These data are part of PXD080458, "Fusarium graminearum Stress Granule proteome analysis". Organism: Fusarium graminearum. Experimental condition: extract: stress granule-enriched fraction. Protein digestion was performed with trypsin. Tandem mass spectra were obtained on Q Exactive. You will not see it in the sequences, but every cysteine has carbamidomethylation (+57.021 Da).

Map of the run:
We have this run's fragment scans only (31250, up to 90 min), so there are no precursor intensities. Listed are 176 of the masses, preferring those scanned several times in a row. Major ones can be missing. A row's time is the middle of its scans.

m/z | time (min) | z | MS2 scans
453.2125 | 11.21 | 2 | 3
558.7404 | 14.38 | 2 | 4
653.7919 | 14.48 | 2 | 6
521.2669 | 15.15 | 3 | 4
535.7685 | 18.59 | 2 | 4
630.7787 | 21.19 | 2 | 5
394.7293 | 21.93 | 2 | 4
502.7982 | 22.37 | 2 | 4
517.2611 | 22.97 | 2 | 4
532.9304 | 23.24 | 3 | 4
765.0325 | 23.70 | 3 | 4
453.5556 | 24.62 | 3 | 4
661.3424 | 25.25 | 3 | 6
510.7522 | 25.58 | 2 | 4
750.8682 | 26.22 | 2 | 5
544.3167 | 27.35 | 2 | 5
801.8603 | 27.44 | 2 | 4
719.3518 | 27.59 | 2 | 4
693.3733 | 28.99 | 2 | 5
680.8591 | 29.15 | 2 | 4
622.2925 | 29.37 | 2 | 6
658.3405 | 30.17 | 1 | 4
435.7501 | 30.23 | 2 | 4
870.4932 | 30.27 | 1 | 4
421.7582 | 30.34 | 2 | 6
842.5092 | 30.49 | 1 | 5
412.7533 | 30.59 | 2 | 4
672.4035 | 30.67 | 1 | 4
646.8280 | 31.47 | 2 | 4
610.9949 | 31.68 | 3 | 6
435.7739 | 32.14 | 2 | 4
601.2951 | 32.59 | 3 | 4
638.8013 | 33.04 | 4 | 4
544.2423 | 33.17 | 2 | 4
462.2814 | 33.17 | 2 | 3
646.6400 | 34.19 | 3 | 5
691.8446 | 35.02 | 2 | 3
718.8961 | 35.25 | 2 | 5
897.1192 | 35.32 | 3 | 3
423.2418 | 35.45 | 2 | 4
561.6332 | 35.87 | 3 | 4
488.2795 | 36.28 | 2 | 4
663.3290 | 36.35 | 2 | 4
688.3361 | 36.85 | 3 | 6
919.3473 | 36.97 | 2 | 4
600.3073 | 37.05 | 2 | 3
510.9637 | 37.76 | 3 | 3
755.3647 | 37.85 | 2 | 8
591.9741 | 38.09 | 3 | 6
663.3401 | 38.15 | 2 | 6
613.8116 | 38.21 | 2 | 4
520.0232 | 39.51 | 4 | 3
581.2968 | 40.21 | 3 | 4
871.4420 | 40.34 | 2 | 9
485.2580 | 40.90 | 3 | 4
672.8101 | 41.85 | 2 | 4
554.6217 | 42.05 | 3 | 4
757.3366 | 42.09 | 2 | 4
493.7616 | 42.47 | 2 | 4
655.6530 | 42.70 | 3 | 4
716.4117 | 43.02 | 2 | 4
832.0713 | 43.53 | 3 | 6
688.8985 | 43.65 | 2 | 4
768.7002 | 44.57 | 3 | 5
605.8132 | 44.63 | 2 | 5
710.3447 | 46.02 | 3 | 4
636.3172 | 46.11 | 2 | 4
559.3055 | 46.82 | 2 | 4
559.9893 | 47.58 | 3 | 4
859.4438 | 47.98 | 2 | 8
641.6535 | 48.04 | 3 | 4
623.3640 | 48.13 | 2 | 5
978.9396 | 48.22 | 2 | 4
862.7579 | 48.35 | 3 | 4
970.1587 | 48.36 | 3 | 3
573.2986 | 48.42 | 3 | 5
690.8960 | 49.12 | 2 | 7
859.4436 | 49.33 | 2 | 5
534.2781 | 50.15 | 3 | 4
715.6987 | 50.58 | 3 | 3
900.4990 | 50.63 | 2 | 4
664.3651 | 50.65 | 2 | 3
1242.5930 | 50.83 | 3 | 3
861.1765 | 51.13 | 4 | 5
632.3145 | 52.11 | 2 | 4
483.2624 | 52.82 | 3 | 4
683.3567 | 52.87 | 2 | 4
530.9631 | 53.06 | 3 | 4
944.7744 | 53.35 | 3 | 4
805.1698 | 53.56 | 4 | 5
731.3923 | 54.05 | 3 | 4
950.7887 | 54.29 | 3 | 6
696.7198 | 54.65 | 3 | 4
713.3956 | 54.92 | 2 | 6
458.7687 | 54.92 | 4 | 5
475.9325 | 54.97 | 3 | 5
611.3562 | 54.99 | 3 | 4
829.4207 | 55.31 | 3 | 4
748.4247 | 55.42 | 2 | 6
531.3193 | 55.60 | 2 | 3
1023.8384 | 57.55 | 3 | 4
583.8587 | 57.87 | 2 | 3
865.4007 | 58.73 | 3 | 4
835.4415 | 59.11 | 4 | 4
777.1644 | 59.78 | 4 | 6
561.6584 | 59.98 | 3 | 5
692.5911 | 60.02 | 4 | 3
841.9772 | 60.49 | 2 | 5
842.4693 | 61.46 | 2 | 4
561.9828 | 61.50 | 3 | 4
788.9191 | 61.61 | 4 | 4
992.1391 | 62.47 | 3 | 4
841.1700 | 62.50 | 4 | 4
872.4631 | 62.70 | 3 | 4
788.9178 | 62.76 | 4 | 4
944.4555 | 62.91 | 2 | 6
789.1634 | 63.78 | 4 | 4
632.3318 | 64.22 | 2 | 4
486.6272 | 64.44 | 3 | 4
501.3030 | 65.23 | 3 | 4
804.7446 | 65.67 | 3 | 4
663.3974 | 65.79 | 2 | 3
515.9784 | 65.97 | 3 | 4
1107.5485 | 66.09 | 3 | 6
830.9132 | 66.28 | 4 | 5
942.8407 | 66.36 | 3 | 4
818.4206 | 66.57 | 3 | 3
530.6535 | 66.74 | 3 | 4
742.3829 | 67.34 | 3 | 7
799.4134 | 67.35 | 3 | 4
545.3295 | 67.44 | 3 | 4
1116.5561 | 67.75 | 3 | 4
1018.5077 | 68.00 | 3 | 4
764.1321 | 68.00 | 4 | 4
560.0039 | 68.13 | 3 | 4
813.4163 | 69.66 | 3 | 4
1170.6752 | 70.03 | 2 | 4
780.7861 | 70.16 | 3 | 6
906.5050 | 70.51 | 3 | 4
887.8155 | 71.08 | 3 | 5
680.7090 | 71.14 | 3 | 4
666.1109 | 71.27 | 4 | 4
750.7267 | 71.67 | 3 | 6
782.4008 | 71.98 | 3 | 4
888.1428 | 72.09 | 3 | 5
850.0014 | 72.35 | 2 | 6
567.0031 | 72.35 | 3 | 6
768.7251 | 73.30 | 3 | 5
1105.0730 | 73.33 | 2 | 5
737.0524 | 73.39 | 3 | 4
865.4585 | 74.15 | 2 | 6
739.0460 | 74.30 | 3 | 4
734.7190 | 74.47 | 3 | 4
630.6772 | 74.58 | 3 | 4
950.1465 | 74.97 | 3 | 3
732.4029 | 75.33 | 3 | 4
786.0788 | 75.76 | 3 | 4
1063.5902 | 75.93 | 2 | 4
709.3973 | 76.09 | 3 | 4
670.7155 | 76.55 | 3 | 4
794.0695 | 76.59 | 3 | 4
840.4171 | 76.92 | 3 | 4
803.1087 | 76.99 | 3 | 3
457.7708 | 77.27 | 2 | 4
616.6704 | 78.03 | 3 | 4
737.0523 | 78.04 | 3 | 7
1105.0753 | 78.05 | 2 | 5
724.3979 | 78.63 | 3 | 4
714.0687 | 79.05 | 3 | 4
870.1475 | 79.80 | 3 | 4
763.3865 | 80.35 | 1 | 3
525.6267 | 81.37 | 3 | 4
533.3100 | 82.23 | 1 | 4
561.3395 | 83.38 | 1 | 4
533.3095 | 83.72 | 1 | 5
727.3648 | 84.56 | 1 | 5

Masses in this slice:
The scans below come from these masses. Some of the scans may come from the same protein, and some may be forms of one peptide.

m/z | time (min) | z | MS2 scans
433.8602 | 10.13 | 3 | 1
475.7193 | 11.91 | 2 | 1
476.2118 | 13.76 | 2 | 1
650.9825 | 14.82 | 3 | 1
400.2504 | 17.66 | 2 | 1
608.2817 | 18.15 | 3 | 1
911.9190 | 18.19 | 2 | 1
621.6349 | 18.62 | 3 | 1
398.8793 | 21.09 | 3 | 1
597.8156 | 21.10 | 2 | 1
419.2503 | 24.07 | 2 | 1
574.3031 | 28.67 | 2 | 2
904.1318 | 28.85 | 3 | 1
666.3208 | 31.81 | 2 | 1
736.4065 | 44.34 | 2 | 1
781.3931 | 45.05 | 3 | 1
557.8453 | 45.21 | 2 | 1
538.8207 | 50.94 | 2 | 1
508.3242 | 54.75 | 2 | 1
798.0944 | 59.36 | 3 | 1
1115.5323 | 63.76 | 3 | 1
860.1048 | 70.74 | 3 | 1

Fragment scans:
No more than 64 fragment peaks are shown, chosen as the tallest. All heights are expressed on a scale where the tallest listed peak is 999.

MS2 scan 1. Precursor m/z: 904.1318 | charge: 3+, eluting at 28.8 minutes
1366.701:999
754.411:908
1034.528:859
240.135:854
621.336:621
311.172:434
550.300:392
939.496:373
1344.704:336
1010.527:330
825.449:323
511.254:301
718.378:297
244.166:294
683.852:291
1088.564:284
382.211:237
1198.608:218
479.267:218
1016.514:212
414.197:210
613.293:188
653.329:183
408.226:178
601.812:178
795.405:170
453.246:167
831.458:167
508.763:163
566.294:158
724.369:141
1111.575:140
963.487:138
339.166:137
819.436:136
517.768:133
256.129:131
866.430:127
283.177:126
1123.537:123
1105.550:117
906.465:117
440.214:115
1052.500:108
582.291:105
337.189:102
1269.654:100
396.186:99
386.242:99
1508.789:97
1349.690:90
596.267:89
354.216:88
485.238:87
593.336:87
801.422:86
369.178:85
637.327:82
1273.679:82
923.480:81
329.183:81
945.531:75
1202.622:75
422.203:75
Assigned peaks:
244.166	y2 +PK
386.242	y4 +AA
329.183	y7^2 +AAE
754.411	y8 +P
825.449	y9 +A
939.496	y10 +N
1010.527	y11 +A
1111.575	y12 +T
1198.608	y13 +S
1269.654	y14 +A
1366.701	y15 +P
683.852	y15^2
1508.789	y17 +AA
240.135	b3 +APA
337.189	b4 +P
408.226	b5 +A
479.267	b6 +A
550.300	b7 +A
621.336	b8 +A
819.436	b10 +PT
906.465	b11 +S
1034.528	b12 +Q
1202.622	b14 +PA
1344.704	b16 +AA
1349.690	y15-NH3
801.422	b10-H2O
1016.514	b12-H2O
256.129	PAS internal
311.172	APAA internal
369.178	PAAE internal
382.211	PAAAA internal
414.197	PTSQ internal
440.214	PAAEA internal
511.254	PTSQP internal
582.291	PTSQPA internal
Best match: APAPAAAAPTSQPAAAPASTANAPAAEAAPK
Reliability: leaning, 80%
Not ruled out: PAAPAAAAPTSQPAAAPASTANAPAAEAAPK, doubtful, 20%
These differ by one swap of neighbours.
Source protein: NTF2 domain-containing protein (FUG_LOCUS103908, A0A4E9DQS3, Gibberella zeae), if the peptide is right

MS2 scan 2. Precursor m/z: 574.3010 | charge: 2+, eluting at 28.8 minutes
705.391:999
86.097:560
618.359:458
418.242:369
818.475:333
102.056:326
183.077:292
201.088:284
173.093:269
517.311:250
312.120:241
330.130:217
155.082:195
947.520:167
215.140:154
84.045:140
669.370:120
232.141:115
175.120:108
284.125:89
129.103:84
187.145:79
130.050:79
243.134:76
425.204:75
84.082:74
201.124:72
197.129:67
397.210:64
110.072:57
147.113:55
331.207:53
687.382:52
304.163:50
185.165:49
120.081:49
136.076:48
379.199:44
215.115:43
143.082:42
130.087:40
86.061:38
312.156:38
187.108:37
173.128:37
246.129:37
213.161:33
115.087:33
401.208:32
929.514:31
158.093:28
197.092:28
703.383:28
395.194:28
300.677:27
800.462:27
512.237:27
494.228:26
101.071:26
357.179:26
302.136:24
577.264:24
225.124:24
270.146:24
Assigned peaks:
175.120	y1 +R
232.141	y2 +G
331.207	y3 +V
418.242	y4 +S
517.311	y5 +V
618.359	y6 +T
705.391	y7 +S
818.475	y8 +L
947.520	y9 +E
201.088	b2 +EA
330.130	b3 +E
158.093	y1-NH3
215.115	y2-NH3
300.677	y6-H2O^2
687.382	y7-H2O
800.462	y8-H2O
929.514	y9-H2O
183.077	b2-H2O
312.120	b3-H2O
425.204	b4-H2O
512.237	b5-H2O
102.056	a1
173.093	a2
302.136	a3
173.128	LS-CO internal
187.108	VS internal
201.124	LS internal
215.140	EL-CO internal
225.124	EL-H2O internal
243.134	EL internal
84.045	immonium E-H2O
86.097	immonium L/I
Best match: EAELSTVSVGR
Reliability: confident, 99%
Source protein: NTF2 domain-containing protein (FUG_LOCUS103908, A0A4E9DQS3, Gibberella zeae)

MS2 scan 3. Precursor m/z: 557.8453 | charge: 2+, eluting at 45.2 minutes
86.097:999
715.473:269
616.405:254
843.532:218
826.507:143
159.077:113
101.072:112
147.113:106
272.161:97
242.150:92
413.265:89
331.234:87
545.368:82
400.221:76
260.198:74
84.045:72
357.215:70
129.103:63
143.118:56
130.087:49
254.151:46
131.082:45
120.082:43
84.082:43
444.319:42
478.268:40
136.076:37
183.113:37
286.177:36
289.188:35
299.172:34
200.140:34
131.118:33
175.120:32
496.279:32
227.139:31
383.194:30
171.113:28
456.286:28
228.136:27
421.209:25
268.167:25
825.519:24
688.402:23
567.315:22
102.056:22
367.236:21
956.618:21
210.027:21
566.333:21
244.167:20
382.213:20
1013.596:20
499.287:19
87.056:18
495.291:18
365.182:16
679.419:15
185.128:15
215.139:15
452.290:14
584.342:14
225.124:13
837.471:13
Assigned peaks:
147.113	y1 +K
260.198	y2 +L
331.234	y3 +A
444.319	y4 +L
545.368	y5 +T
616.405	y6 +A
715.473	y7 +V
843.532	y8 +Q
956.618	y9 +I
159.077	b2 +TG
272.161	b3 +I
400.221	b4 +Q
499.287	b5 +V
129.103	y1-H2O
130.087	y1-NH3
825.519	y8-H2O
826.507	y8-NH3
413.265	y8-H2O^2
254.151	b3-H2O
382.213	b4-H2O
383.194	b4-NH3
131.082	a2
244.167	a3
143.118	GI-CO internal
171.113	GI internal
185.128	LA internal
200.140	QV-CO internal
215.139	TL internal
228.136	QV internal
242.150	IQ internal
268.167	ATL-H2O internal
286.177	ATL internal
299.172	GIQ internal
357.215	ATLA internal
84.045	immonium Q-NH3
84.082	immonium K-NH3
86.097	immonium L/I
101.072	immonium Q
Best match: TGIQVATLALK
Reliability: confident, 99%
Source protein: VWFA domain-containing protein (FUG_LOCUS257754, A0A2H3FTM6, Gibberella zeae)

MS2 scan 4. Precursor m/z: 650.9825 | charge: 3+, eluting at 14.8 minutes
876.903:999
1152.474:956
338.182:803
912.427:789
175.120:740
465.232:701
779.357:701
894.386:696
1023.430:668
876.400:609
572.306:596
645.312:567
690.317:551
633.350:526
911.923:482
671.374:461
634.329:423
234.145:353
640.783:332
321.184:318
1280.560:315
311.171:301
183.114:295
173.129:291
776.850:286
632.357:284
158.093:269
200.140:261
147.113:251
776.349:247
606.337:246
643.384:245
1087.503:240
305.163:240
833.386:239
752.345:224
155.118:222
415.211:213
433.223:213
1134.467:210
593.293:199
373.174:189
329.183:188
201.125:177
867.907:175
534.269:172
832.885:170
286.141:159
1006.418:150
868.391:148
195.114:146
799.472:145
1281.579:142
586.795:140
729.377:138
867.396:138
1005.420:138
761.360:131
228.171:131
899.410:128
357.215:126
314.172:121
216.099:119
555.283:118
Assigned peaks:
147.113	y1 +K
234.145	y2 +S
465.232	y5 +GSS
593.293	y6 +Q
779.357	y8 +EG
894.386	y9 +D
1023.430	y10 +E
1152.474	y11 +E
1280.560	y12 +K
640.783	y12^2
690.317	y13^2 +V
776.349	y15^2 +GD
832.885	y16^2 +L
876.400	y17^2 +S
911.923	y18^2 +A
200.140	b2 +KA
572.306	b6
671.374	b7 +V
799.472	b8 +K
586.795	b11^2 +EED
1005.420	y10-H2O
1134.467	y11-H2O
867.396	y17-H2O^2
183.114	b2-NH3
555.283	b6-NH3
643.384	a7
645.312	parent-NH3^3
173.129	SL-CO internal
201.125	SL internal
228.171	VK internal
286.141	LGD internal
329.183	ASLG internal
357.215	VKE internal
373.174	SLGD internal
776.850	y15^2 isotope
833.386	y16^2 isotope
876.903	y17^2 isotope
912.427	y18^2 isotope
1006.418	y10-H2O isotope
Best match: KASLGDVKEEDEGQGSSSK
Reliability: confident, 99%
Source protein: VWFA domain-containing protein (FUG_LOCUS257754, A0A2H3FTM6, Gibberella zeae)

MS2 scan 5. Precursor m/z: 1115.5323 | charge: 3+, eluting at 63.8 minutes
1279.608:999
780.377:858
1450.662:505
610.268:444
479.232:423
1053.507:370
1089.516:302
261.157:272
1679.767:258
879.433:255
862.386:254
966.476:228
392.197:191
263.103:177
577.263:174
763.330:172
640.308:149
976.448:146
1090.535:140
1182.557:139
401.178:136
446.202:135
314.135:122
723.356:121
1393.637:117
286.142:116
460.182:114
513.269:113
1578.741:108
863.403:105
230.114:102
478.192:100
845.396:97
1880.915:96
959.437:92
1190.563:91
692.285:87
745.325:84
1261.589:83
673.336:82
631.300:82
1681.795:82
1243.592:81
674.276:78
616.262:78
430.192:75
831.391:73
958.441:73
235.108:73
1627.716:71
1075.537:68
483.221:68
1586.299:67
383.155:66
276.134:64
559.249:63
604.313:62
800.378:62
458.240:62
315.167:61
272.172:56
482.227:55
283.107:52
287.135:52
Assigned peaks:
261.157	y3 +GGK
392.197	y4 +M
479.232	y5 +S
610.268	y6 +M
723.356	y7 +L
780.377	y8 +G
879.433	y9 +V
966.476	y10 +S
1053.507	y11 +S
1182.557	y12 +E
1279.608	y13 +P
640.308	y13^2
1393.637	y14 +N
1450.662	y15 +G
1578.741	y16 +Q
1679.767	y17 +T
263.103	b2 +FD
478.192	b4 +SQ
577.263	b5 +V
692.285	b6 +D
763.330	b7 +A
862.386	b8 +V
976.448	b9 +N
1089.516	b10 +I
1190.563	b11 +T
1261.589	y13-H2O
631.300	y13-H2O^2
831.391	y17-H2O^2
460.182	b4-H2O
559.249	b5-H2O
674.276	b6-H2O
745.325	b7-H2O
958.441	b9-H2O
235.108	a2
230.114	TQ internal
276.134	FQ internal
286.142	VDA internal
287.135	TQG internal
314.135	PES internal
315.167	SQV internal
401.178	TQGN internal
430.192	DSQV internal
Best match: FDSQVDAVNITFQSITQGNPESSVGLMSMGGK
Reliability: confident, 99%
Source protein: VWFA domain-containing protein (FUG_LOCUS257754, A0A2H3FTM6, Gibberella zeae)

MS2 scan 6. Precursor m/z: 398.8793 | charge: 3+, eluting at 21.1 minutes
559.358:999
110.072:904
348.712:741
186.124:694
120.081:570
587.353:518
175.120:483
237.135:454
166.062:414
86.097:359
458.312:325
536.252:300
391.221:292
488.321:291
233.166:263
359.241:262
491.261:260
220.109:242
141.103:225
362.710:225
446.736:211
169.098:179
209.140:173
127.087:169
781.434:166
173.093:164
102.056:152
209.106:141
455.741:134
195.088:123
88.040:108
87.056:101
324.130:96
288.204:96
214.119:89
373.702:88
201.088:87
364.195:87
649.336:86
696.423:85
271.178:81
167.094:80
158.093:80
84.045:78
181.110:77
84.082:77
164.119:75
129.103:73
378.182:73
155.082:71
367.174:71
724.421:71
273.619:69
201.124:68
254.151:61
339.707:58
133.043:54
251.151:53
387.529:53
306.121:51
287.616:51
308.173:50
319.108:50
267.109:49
Assigned peaks:
175.120	y1 +R
288.204	y2 +L
359.241	y3 +A
458.312	y4 +V
587.353	y5 +E
362.710	y6^2 +H
781.434	y7 +G
391.221	y7^2
455.741	y8^2 +E
491.261	y9^2 +A
214.119	b2 +NV
158.093	y1-NH3
271.178	y2-NH3
446.736	y8-H2O^2
87.056	a1
186.124	a2
167.094	GH-CO internal
173.093	AE-CO internal
195.088	GH internal
201.088	AE internal
267.109	HE internal
306.121	EGH-H2O internal
324.130	EGH internal
84.045	immonium E-H2O
86.097	immonium L/I
102.056	immonium E
110.072	immonium H
Best match: NVAEGHEVALR
Reliability: confident, 99%
Source protein: Cation efflux protein transmembrane domain-containing protein (MDCFG202_LOCUS475919, A0A2H3HBD5, Gibberella zeae)

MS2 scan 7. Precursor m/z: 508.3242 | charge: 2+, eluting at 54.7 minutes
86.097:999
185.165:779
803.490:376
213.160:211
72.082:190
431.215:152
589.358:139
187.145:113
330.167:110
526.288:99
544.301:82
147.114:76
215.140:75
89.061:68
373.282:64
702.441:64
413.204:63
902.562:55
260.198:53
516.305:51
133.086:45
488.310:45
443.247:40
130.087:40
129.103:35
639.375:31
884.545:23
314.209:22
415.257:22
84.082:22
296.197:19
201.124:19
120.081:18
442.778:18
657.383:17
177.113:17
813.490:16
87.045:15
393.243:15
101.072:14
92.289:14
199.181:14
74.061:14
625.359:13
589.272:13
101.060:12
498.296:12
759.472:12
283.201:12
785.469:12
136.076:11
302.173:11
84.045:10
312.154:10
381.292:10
Assigned peaks:
147.114	y1 +K
260.198	y2 +I
373.282	y3 +L
488.310	y4 +D
589.358	y5 +T
702.441	y6 +I
803.490	y7 +T
902.562	y8 +V
213.160	b2 +IV
314.209	b3 +T
129.103	y1-H2O
130.087	y1-NH3
393.243	y7-H2O^2
884.545	y8-H2O
442.778	y8-H2O^2
296.197	b3-H2O
625.359	b6-H2O
185.165	a2
187.145	TI-CO internal
201.124	VT internal
215.140	TI internal
312.154	ITD-H2O internal
330.167	ITD internal
415.257	VTIT internal
431.215	TITD internal
72.082	immonium V
74.061	immonium T
84.082	immonium K-NH3
86.097	immonium L/I
Best match: IVTITDLIK
Reliability: confident, 99%
Source protein: chitin deacetylase (FUG_LOCUS431830, A0A2H3G4E6, Gibberella zeae)

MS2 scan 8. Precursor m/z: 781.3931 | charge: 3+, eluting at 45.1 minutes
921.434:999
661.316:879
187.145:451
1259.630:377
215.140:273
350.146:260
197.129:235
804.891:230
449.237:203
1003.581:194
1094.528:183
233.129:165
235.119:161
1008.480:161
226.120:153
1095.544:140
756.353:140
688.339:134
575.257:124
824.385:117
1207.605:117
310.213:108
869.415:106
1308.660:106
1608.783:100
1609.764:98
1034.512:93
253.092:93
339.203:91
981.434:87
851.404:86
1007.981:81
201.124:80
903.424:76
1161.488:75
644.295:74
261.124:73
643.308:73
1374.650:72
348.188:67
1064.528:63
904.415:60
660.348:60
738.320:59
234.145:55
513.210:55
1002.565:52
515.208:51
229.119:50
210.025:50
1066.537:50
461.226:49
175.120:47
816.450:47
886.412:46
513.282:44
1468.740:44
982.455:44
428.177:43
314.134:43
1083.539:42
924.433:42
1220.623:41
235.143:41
Assigned peaks:
234.145	y2 +SK
348.188	y3 +N
449.237	y4 +T
661.316	y6 +PD
824.385	y7 +Y
921.434	y8 +P
461.226	y8^2
1034.512	y9 +I
1259.630	y11 +PQ
1374.650	y12 +D
756.353	y13^2 +H
1608.783	y14 +P
804.891	y14^2
886.412	y15^2 +Y
1007.981	y18^2 +GSV
1064.528	y19^2 +L
215.140	b2 +IT
1083.539	b10
1308.660	b12 +PQ
643.308	y6-H2O
644.295	y6-NH3
903.424	y8-H2O
904.415	y8-NH3
197.129	b2-H2O
310.213	b3-H2O
187.145	a2
226.120	PQ internal
233.129	YP-CO internal
235.119	PH internal
253.092	HD internal
261.124	YP internal
314.134	PDT internal
339.203	PQI internal
350.146	PHD internal
428.177	PDTN internal
513.210	YPHD internal
515.208	PDTNS internal
575.257	PHDPQ internal
688.339	PHDPQI internal
1008.480	y18^2 isotope
Best match: ITLGSVYPHDPQIPYPDTNSK
Reliability: confident, 99%
Source protein: chitin deacetylase (FUG_LOCUS431830, A0A2H3G4E6, Gibberella zeae)

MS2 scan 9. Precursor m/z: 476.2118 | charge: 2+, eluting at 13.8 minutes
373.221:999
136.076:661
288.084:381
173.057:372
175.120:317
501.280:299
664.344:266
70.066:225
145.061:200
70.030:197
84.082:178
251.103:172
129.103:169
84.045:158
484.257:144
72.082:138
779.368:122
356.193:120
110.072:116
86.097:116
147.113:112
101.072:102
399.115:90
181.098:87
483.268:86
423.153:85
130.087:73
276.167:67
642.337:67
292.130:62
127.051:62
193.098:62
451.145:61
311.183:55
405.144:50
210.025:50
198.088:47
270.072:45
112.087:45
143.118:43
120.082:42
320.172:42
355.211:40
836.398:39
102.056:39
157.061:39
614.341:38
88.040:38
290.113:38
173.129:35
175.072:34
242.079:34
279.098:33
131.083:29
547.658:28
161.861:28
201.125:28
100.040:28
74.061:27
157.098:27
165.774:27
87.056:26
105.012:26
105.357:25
Assigned peaks:
175.120	y1 +R
276.167	y2 +T
373.221	y3 +P
501.280	y4 +Q
664.344	y5 +Y
779.368	y6 +D
836.398	y7 +G
173.057	b2 +N(deam)G
288.084	b3 +D
451.145	b4 +Y
355.211	y3-H2O
356.193	y3-NH3
483.268	y4-H2O
484.257	y4-NH3
270.072	b3-H2O
88.040	a1
145.061	a2
423.153	a4
251.103	DY-CO internal
279.098	DY internal
292.130	YQ internal
70.066	immonium P
74.061	immonium T
84.045	immonium Q-NH3
101.072	immonium Q
112.087	immonium R-NH3
136.076	immonium Y
Best match: N(deam)GDYQPTR
Reliability: confident, 99%
Source protein: VWFA domain-containing protein (FUG_LOCUS257754, A0A2H3FTM6, Gibberella zeae)

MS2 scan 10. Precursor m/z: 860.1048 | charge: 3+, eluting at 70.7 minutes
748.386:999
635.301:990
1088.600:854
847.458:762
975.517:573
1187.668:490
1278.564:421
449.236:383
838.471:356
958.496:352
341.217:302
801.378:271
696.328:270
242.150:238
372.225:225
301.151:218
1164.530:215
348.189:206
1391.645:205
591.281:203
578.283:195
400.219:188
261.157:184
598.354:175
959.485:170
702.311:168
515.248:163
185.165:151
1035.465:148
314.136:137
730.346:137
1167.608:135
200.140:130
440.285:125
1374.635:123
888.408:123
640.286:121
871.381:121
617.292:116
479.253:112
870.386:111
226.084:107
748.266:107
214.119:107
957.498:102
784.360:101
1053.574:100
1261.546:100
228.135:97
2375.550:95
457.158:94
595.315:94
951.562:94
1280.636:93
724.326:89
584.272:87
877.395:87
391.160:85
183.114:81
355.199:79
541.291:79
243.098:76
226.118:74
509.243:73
Assigned peaks:
261.157	y2 +NK
348.189	y3 +S
449.236	y4 +T
578.283	y5 +E
635.301	y6 +G
748.386	y7 +I
847.458	y8 +V
975.517	y9 +Q
1088.600	y10 +I
1187.668	y11 +V
301.151	b3 +VSN
400.219	b4 +V
515.248	b5 +D
730.346	b7 +SQ
801.378	b8 +A
888.408	b9 +S
1164.530	b11 +FE
1278.564	b12 +N
1391.645	b13 +I
617.292	y6-H2O
957.498	y9-H2O
958.496	y9-NH3
479.253	y9-H2O^2
584.272	b6-H2O
871.381	b9-NH3
1261.546	b12-NH3
1374.635	b13-NH3
372.225	a4
200.140	NI-CO internal
214.119	NV internal
228.135	NI internal
242.150	IQ internal
341.217	VIQ internal
391.160	FEN internal
440.285	NIVI internal
Best match: VSNVDSQASFENIVIQVIGETSNK
Reliability: confident, 99%
Source protein: NTF2 domain-containing protein (FUG_LOCUS103908, A0A4E9DQS3, Gibberella zeae)

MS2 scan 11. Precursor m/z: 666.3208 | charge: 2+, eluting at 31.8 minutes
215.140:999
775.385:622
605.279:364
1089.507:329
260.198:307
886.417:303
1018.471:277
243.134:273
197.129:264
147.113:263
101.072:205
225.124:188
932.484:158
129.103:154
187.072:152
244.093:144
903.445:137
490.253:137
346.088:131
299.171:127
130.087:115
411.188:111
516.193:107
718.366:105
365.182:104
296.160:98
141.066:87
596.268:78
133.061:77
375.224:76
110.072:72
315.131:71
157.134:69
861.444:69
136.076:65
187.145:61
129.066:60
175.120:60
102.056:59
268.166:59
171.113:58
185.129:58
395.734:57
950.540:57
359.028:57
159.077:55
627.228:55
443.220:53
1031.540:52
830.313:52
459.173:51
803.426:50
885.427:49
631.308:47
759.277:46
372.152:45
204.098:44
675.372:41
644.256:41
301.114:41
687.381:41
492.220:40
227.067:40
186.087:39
Assigned peaks:
147.113	y1 +K
260.198	y2 +I
375.224	y3 +D
490.253	y4 +D
605.279	y5 +D
718.366	y6 +I
775.385	y7 +G
903.445	y8 +Q
1018.471	y9 +D
1089.507	y10 +A
243.134	b2 +EL
129.103	y1-H2O
130.087	y1-NH3
885.427	y8-H2O
886.417	y8-NH3
443.220	y8-H2O^2
225.124	b2-H2O
296.160	b3-H2O
411.188	b4-H2O
596.268	b6-H2O
102.056	a1
215.140	a2
157.134	LA-CO internal
159.077	AD-CO internal
171.113	GI internal
185.129	LA internal
186.087	QG internal
187.072	AD internal
244.093	DQ internal
299.171	QGI internal
301.114	DQG internal
315.131	ADQ internal
346.088	DDD internal
372.152	ADQG internal
459.173	IDDD internal
101.072	immonium Q
Best match: ELADQGIDDDIK
Reliability: confident, 99%
Source protein: Cation efflux protein transmembrane domain-containing protein (MDCFG202_LOCUS475919, A0A2H3HBD5, Gibberella zeae)

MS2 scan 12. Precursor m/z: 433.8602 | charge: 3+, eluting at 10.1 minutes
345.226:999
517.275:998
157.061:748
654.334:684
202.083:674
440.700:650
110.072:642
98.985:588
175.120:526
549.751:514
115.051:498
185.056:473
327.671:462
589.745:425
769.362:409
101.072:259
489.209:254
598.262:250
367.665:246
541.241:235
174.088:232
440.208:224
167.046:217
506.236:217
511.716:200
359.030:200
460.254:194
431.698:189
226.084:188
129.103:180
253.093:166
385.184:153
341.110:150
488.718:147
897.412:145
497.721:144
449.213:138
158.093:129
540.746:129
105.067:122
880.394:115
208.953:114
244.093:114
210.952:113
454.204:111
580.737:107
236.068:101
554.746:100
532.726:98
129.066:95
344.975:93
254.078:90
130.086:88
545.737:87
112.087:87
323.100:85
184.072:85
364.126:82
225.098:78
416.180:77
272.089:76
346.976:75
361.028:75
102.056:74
Assigned peaks:
175.120	y1 +R
345.226	y3 +GL
460.254	y4 +D
517.275	y5 +G
654.334	y6 +H
327.671	y6^2
769.362	y7 +D
385.184	y7^2
897.412	y8 +Q
449.213	y8^2
506.236	y9^2 +N
549.751	y10^2 +S
202.083	b2 +SN
158.093	y1-NH3
880.394	y8-NH3
440.208	y8-H2O^2
440.700	y8-NH3^2
497.721	y9-NH3^2
540.746	y10-H2O^2
541.241	y10-NH3^2
598.262	y11-NH3^2
184.072	b2-H2O
185.056	b2-NH3
272.089	b3-NH3
174.088	a2
225.098	DH-CO internal
244.093	QD internal
253.093	DH internal
101.072	immonium Q
110.072	immonium H
112.087	immonium R-NH3
Best match: SNSNQDHGDGLR
Reliability: confident, 99%
Source protein: Cation efflux protein transmembrane domain-containing protein (MDCFG202_LOCUS475919, A0A2H3HBD5, Gibberella zeae)

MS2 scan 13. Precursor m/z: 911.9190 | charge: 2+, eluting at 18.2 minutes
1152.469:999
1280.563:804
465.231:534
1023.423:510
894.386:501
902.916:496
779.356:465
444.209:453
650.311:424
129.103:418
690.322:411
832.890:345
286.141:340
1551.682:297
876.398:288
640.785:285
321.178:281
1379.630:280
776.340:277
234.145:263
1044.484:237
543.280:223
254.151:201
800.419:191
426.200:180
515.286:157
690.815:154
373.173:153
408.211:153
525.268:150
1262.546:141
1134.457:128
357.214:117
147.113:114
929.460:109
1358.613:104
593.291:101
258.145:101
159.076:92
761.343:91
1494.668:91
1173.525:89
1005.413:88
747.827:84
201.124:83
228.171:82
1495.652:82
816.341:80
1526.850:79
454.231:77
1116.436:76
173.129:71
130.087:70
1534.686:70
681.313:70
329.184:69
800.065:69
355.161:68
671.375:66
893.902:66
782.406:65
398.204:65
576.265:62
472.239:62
Compared with scan 4, the neutral mass is about 128.10 Da lighter. Shared peaks include scan 4's y10, y11, y12, y12^2, y13^2, y15^2, y16^2 and y17^2. Moved by the same mass: scan 4's b6 to 444.209 (b5 here), b7 to 543.280 (b6 here), b8 to 671.375 (b7 here).
Assigned peaks:
147.113	y1 +K
234.145	y2 +S
321.178	y3 +S
408.211	y4 +S
465.231	y5 +G
593.291	y6 +Q
650.311	y7 +G
779.356	y8 +E
894.386	y9 +D
1023.423	y10 +E
1152.469	y11 +E
1280.563	y12 +K
640.785	y12^2
1379.630	y13 +V
690.322	y13^2
1494.668	y14 +D
747.827	y14^2
1551.682	y15 +G
776.340	y15^2
832.890	y16^2 +L
876.398	y17^2 +S
159.076	b2 +AS
329.184	b4 +LG
444.209	b5 +D
543.280	b6 +V
671.375	b7 +K
800.419	b8 +E
929.460	b9 +E
1044.484	b10 +D
1173.525	b11 +E
1358.613	b13 +GQ
129.103	y1-H2O
130.087	y1-NH3
576.265	y6-NH3
761.343	y8-H2O
1005.413	y10-H2O
1134.457	y11-H2O
1262.546	y12-H2O
681.313	y13-H2O^2
254.151	b3-H2O
426.200	b5-H2O
525.268	b6-H2O
782.406	b8-H2O
515.286	a6
902.916	parent-H2O^2
173.129	SL-CO internal
201.124	SL internal
228.171	VK internal
258.145	KE internal
286.141	LGD internal
357.214	VKE internal
373.173	SLGD internal
472.239	DVKE internal
Best match: ASLGDVKEEDEGQGSSSK
Reliability: confident, 99%
Source protein: VWFA domain-containing protein (FUG_LOCUS257754, A0A2H3FTM6, Gibberella zeae)

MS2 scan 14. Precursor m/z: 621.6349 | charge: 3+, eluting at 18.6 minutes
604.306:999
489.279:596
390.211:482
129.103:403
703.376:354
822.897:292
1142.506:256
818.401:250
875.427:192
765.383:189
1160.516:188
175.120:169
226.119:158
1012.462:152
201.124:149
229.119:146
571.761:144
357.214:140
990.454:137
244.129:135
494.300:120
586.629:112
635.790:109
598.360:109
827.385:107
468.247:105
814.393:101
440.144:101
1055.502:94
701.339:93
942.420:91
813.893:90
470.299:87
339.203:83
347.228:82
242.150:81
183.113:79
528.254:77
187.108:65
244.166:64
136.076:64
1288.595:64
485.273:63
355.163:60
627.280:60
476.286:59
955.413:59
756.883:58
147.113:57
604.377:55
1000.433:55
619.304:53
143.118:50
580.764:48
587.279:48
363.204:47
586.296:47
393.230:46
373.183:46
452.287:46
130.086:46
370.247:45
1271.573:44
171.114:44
Assigned peaks: no ion series assigned
Best match: not identified

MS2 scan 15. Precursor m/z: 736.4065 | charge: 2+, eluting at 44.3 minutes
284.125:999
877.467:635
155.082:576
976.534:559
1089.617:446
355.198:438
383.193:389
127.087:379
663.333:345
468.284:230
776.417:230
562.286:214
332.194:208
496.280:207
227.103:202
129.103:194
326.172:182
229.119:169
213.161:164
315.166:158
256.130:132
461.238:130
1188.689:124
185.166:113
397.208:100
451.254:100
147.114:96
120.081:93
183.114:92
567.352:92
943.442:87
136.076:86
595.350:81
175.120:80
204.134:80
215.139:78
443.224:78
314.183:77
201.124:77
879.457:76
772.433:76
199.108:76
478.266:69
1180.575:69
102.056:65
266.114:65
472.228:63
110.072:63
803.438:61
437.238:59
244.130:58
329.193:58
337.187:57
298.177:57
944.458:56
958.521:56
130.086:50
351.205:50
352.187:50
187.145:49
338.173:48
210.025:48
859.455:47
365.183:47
Assigned peaks:
147.114	y1 +K
204.134	y2 +G
332.194	y3 +Q
461.238	y4 +E
562.286	y5 +T
663.333	y6 +T
776.417	y7 +L
877.467	y8 +T
976.534	y9 +V
1089.617	y10 +L
1188.689	y11 +V
155.082	b2 +GP
284.125	b3 +E
383.193	b4 +V
496.280	b5 +L
595.350	b6 +V
129.103	y1-H2O
130.086	y1-NH3
314.183	y3-H2O
315.166	y3-NH3
443.224	y4-H2O
859.455	y8-H2O
958.521	y9-H2O
266.114	b3-H2O
365.183	b4-H2O
478.266	b5-H2O
127.087	a2
256.130	a3
355.198	a4
468.284	a5
567.352	a6
183.114	VT-H2O internal
185.166	VL-CO internal
187.145	TL-CO internal
199.108	PE-CO internal
201.124	VT internal
213.161	VL internal
215.139	TL internal
227.103	PE internal
229.119	EV internal
326.172	PEV internal
102.056	immonium E
Best match: GPEVLVTLTTEQGK
Reliability: confident, 99%
Source protein: VWFA domain-containing protein (FUG_LOCUS257754, A0A2H3FTM6, Gibberella zeae)

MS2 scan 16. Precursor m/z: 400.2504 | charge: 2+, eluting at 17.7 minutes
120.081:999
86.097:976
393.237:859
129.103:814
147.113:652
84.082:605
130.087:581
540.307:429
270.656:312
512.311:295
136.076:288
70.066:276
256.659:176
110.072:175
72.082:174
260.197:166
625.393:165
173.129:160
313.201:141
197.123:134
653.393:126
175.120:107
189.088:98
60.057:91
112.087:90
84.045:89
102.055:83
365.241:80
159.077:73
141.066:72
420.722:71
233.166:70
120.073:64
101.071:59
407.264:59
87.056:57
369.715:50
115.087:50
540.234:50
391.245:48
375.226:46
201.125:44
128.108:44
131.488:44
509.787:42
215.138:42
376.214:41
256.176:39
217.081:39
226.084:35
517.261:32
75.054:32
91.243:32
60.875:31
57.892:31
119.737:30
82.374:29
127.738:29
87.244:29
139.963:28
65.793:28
Assigned peaks: no ion series assigned
Best match: no peptide assigned

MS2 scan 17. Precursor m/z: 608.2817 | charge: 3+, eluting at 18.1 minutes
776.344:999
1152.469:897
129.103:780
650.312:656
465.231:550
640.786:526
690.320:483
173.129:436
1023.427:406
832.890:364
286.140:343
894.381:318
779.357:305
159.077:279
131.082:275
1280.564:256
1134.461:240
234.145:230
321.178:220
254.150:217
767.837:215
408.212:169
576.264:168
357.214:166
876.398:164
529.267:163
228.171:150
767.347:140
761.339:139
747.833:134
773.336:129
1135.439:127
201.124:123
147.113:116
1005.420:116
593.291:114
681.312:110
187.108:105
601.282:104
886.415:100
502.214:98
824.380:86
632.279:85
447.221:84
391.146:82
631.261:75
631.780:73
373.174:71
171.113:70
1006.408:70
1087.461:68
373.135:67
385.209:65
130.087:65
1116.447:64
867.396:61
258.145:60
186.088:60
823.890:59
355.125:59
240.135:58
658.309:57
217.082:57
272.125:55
The same neutral mass as scan 13, in a different charge state and at about the same time. Recurring here: scan 13's y11, y12, y12^2, y13^2, y14^2, y15^2, y16^2 and y17^2.
Assigned peaks:
147.113	y1 +K
234.145	y2 +S
321.178	y3 +S
408.212	y4 +S
465.231	y5 +G
593.291	y6 +Q
650.312	y7 +G
779.357	y8 +E
894.381	y9 +D
1023.427	y10 +E
1152.469	y11 +E
1280.564	y12 +K
640.786	y12^2
690.320	y13^2 +V
747.833	y14^2 +D
776.344	y15^2 +G
832.890	y16^2 +L
876.398	y17^2 +S
159.077	b2 +AS
129.103	y1-H2O
130.087	y1-NH3
447.221	y5-H2O
576.264	y6-NH3
761.339	y8-H2O
1005.420	y10-H2O
1006.408	y10-NH3
1134.461	y11-H2O
1135.439	y11-NH3
631.780	y12-H2O^2
681.312	y13-H2O^2
767.837	y15-NH3^2
824.380	y16-NH3^2
867.396	y17-H2O^2
254.150	b3-H2O
131.082	a2
171.113	LG internal
173.129	SL-CO internal
186.088	GQ internal
201.124	SL internal
228.171	VK internal
240.135	KE-H2O internal
258.145	KE internal
272.125	GDV internal
286.140	LGD internal
357.214	VKE internal
373.174	SLGD internal
385.209	LGDV internal
502.214	KEED internal
632.279	y12-H2O^2 isotope
Best match: ASLGDVKEEDEGQGSSSK
Reliability: confident, 99%
Source protein: VWFA domain-containing protein (FUG_LOCUS257754, A0A2H3FTM6, Gibberella zeae)

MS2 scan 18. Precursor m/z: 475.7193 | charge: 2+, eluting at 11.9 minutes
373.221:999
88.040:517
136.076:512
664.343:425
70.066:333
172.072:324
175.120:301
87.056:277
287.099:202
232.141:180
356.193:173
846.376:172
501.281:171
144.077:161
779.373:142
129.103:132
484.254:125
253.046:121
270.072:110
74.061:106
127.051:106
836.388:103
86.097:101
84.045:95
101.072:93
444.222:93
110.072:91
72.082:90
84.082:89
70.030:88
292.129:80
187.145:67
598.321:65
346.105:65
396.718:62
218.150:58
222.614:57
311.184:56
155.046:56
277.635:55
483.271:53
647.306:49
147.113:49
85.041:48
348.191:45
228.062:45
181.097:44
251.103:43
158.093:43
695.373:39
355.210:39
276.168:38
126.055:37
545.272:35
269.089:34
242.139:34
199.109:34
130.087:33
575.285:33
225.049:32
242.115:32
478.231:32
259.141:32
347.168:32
Relative to scan 9, the neutral mass is about 0.99 Da lighter. Recurring here: scan 9's y1, y2, y3, y4, y5, y6 and y7. Shifted by that mass: scan 9's b2 to 172.072, b3 to 287.099.
Assigned peaks:
175.120	y1 +R
276.168	y2 +T
373.221	y3 +P
501.281	y4 +Q
664.343	y5 +Y
779.373	y6 +D
836.388	y7 +G
172.072	b2 +NG
287.099	b3 +D
158.093	y1-NH3
259.141	y2-NH3
355.210	y3-H2O
356.193	y3-NH3
483.271	y4-H2O
484.254	y4-NH3
242.139	y4-H2O^2
155.046	b2-NH3
269.089	b3-H2O
270.072	b3-NH3
87.056	a1
144.077	a2
181.097	PT-H2O internal
199.109	PT internal
292.129	YQ internal
70.066	immonium P
74.061	immonium T
84.045	immonium Q-NH3
88.040	immonium D
101.072	immonium Q
136.076	immonium Y
Best match: NGDYQPTR
Reliability: confident, 99%
Source protein: VWFA domain-containing protein (FUG_LOCUS257754, A0A2H3FTM6, Gibberella zeae)

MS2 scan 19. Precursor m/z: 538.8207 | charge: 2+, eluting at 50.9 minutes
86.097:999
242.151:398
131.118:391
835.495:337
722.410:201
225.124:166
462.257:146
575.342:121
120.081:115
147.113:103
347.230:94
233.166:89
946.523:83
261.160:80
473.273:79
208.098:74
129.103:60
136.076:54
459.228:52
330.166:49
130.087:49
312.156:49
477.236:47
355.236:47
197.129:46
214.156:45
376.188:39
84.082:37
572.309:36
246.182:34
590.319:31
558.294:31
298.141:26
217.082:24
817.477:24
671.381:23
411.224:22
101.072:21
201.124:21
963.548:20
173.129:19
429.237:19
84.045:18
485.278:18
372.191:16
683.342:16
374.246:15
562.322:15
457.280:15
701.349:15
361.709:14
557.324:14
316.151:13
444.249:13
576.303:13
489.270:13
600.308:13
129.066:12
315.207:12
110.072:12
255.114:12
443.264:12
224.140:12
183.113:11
Assigned peaks:
147.113	y1 +K
246.182	y2 +V
347.230	y3 +T
462.257	y4 +D
575.342	y5 +I
722.410	y6 +F
361.709	y6^2
835.495	y7 +L
963.548	y8 +Q
242.151	b2 +LQ
355.236	b3 +L
129.103	y1-H2O
130.087	y1-NH3
444.249	y4-H2O
817.477	y7-H2O
946.523	y8-NH3
473.273	y8-H2O^2
224.140	b2-H2O
225.124	b2-NH3
485.278	b4-NH3
214.156	a2
173.129	TV-CO internal
183.113	TV-H2O internal
201.124	TV internal
217.082	DT internal
233.166	LF-CO internal
261.160	LF internal
298.141	DTV-H2O internal
312.156	IDT-H2O internal
316.151	DTV internal
330.166	IDT internal
374.246	LFI internal
376.188	FID internal
429.237	IDTV internal
477.236	FIDT internal
489.270	LFID internal
84.045	immonium Q-NH3
84.082	immonium K-NH3
86.097	immonium L/I
101.072	immonium Q
120.081	immonium F
Best match: LQLFIDTVK
Reliability: confident, 99%
Source protein: VWFA domain-containing protein (FUG_LOCUS257754, A0A2H3FTM6, Gibberella zeae)

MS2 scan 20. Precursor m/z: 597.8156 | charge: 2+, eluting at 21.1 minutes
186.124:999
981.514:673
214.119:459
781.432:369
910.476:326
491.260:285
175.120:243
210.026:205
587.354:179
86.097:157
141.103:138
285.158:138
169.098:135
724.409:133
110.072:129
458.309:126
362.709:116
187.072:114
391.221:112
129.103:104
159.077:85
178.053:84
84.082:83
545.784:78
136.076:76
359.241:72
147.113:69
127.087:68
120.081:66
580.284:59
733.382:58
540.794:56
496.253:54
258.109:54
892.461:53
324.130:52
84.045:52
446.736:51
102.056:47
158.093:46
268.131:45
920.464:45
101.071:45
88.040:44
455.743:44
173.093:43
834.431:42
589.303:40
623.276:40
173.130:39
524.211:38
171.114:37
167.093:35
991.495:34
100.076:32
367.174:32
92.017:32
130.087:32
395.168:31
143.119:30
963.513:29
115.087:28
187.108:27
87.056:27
The same neutral mass as scan 6, in a different charge state and at about the same time. The peaks in common include scan 6's y3, y4, y5, y6^2, y7, y7^2, y8^2 and y9^2.
Assigned peaks:
175.120	y1 +R
359.241	y3 +AL
458.309	y4 +V
587.354	y5 +E
724.409	y6 +H
362.709	y6^2
781.432	y7 +G
391.221	y7^2
910.476	y8 +E
455.743	y8^2
981.514	y9 +A
491.260	y9^2
540.794	y10^2 +V
214.119	b2 +NV
285.158	b3 +A
158.093	y1-NH3
892.461	y8-H2O
446.736	y8-H2O^2
268.131	b3-NH3
87.056	a1
186.124	a2
589.303	parent-NH3^2
143.119	VA-CO internal
159.077	EG-CO internal
171.114	VA internal
187.072	EG internal
258.109	AEG internal
324.130	EGH internal
395.168	AEGH internal
84.045	immonium E-H2O
86.097	immonium L/I
102.056	immonium E
110.072	immonium H
Best match: NVAEGHEVALR
Reliability: confident, 99%
Source protein: Cation efflux protein transmembrane domain-containing protein (MDCFG202_LOCUS475919, A0A2H3HBD5, Gibberella zeae)

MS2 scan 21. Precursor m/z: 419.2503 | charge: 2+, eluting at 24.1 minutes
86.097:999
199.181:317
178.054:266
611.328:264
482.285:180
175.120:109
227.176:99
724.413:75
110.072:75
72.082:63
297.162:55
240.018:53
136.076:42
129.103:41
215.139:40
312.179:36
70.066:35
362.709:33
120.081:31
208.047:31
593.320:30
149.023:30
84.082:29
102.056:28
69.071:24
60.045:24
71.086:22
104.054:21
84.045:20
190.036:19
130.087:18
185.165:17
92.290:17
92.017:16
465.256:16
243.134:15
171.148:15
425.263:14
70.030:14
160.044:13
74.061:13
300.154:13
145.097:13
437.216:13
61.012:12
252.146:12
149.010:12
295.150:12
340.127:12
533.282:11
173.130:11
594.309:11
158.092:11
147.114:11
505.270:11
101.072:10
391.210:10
Assigned peaks:
175.120	y1 +R
312.179	y2 +H
425.263	y3 +L
482.285	y4 +G
611.328	y5 +E
724.413	y6 +L
362.709	y6^2
227.176	b2 +IL
158.092	y1-NH3
295.150	y2-NH3
465.256	y4-NH3
593.320	y5-H2O
297.162	y5-H2O^2
199.181	a2
215.139	LE-CO internal
243.134	LE internal
300.154	LEG internal
437.216	EGLH internal
84.045	immonium E-H2O
86.097	immonium L/I
102.056	immonium E
110.072	immonium H
Best match: ILEGLHR
Reliability: confident, 99%
Source protein: VWFA domain-containing protein (FUG_LOCUS257754, A0A2H3FTM6, Gibberella zeae)

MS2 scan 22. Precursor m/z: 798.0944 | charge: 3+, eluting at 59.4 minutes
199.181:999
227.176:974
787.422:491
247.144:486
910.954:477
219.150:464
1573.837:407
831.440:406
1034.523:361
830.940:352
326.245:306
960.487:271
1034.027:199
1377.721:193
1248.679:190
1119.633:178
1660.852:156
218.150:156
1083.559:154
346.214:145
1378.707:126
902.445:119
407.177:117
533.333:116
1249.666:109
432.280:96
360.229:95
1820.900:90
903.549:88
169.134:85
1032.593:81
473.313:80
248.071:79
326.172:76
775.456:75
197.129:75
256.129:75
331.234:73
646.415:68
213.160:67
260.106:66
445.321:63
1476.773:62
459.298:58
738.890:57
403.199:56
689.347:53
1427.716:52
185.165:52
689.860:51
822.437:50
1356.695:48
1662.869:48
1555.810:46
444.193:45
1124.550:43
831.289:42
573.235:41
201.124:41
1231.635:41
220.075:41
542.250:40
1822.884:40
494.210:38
Assigned peaks:
218.150	y2 +AK
331.234	y3 +L
432.280	y4 +T
533.333	y5 +T
646.415	y6 +L
775.456	y7 +E
903.549	y8 +K
1032.593	y9 +E
1119.633	y10 +S
1248.679	y11 +E
1377.721	y12 +E
1476.773	y13 +V
738.890	y13^2
1573.837	y14 +P
787.422	y14^2
1660.852	y15 +S
830.940	y15^2
1820.900	y16 +C
910.954	y16^2
960.487	y17^2 +V
1034.027	y18^2 +F
1083.559	y19^2 +V
227.176	b2 +II
326.245	b3 +V
473.313	b4 +F
201.124	y2-NH3
1231.635	y11-NH3
1555.810	y14-H2O
822.437	y15-NH3^2
902.445	y16-NH3^2
199.181	a2
445.321	a4
169.134	PV-CO internal
185.165	IV-CO internal
197.129	PV internal
213.160	IV internal
219.150	VF-CO internal
220.075	CS-CO internal
247.144	VF internal
248.071	CS internal
260.106	VC internal
326.172	PVE internal
346.214	VFV internal
360.229	IVF internal
407.177	FVC internal
444.193	VCSP internal
459.298	IVFV internal
494.210	FVCS internal
542.250	PVEES internal
831.440	y15^2 isotope
1034.523	y18^2 isotope
Best match: IIVFVCSPVEESEKELTTLAK
Reliability: confident, 99%
Source protein: VWFA domain-containing protein (FUG_LOCUS257754, A0A2H3FTM6, Gibberella zeae)

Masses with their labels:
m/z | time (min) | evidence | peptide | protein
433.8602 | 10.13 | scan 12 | SNSNQDHGDGLR | Cation efflux protein transmembrane domain-containing protein (A0A2H3HBD5)
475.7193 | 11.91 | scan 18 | NGDYQPTR | VWFA domain-containing protein (A0A2H3FTM6)
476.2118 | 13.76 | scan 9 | N(deam)GDYQPTR | VWFA domain-containing protein (A0A2H3FTM6)
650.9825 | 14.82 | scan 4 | KASLGDVKEEDEGQGSSSK | VWFA domain-containing protein (A0A2H3FTM6)
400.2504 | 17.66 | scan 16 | unlabelled | -
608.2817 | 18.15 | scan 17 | ASLGDVKEEDEGQGSSSK | VWFA domain-containing protein (A0A2H3FTM6)
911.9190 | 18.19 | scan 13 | ASLGDVKEEDEGQGSSSK | VWFA domain-containing protein (A0A2H3FTM6)
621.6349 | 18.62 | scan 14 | unlabelled | -
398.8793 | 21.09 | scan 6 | NVAEGHEVALR | Cation efflux protein transmembrane domain-containing protein (A0A2H3HBD5)
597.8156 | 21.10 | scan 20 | NVAEGHEVALR | Cation efflux protein transmembrane domain-containing protein (A0A2H3HBD5)
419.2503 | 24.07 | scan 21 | ILEGLHR | VWFA domain-containing protein (A0A2H3FTM6)
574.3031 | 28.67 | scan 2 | EAELSTVSVGR | NTF2 domain-containing protein (A0A4E9DQS3)
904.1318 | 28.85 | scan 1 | APAPAAAAPTSQPAAAPASTANAPAAEAAPK (uncertain) | NTF2 domain-containing protein (A0A4E9DQS3), if the peptide is right
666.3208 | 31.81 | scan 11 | ELADQGIDDDIK | Cation efflux protein transmembrane domain-containing protein (A0A2H3HBD5)
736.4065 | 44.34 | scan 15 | GPEVLVTLTTEQGK | VWFA domain-containing protein (A0A2H3FTM6)
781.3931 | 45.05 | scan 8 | ITLGSVYPHDPQIPYPDTNSK | chitin deacetylase (A0A2H3G4E6)
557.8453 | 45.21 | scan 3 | TGIQVATLALK | VWFA domain-containing protein (A0A2H3FTM6)
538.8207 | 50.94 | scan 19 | LQLFIDTVK | VWFA domain-containing protein (A0A2H3FTM6)
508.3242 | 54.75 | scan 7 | IVTITDLIK | chitin deacetylase (A0A2H3G4E6)
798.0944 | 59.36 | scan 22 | IIVFVCSPVEESEKELTTLAK | VWFA domain-containing protein (A0A2H3FTM6)
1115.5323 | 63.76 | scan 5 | FDSQVDAVNITFQSITQGNPESSVGLMSMGGK | VWFA domain-containing protein (A0A2H3FTM6)
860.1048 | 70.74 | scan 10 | VSNVDSQASFENIVIQVIGETSNK | NTF2 domain-containing protein (A0A4E9DQS3)

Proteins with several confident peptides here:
- Scans 2 and 10: 2 peptides of NTF2 domain-containing protein (FUG_LOCUS103908, A0A4E9DQS3, Gibberella zeae). These scans cover residues 64-74 and 93-116 of its 520 residues. Scan 1 may belong here too.
- Scans 3, 4, 5, 9, 13, 15, 17, 18, 19, 21 and 22: 9 peptides of VWFA domain-containing protein (FUG_LOCUS257754, A0A2H3FTM6, Gibberella zeae). These scans cover residues 18-78, 91-101, 112-132, 158-166 and 254-272 of its 288 residues.
- Scans 6, 11, 12 and 20: 3 peptides of Cation efflux protein transmembrane domain-containing protein (MDCFG202_LOCUS475919, A0A2H3HBD5, Gibberella zeae). These scans cover residues 426-437, 450-460 and 559-570 of its 575 residues.
- Scans 7 and 8: 2 peptides of chitin deacetylase (FUG_LOCUS431830, A0A2H3G4E6, Gibberella zeae). These scans cover residues 193-213 and 252-260 of its 264 residues.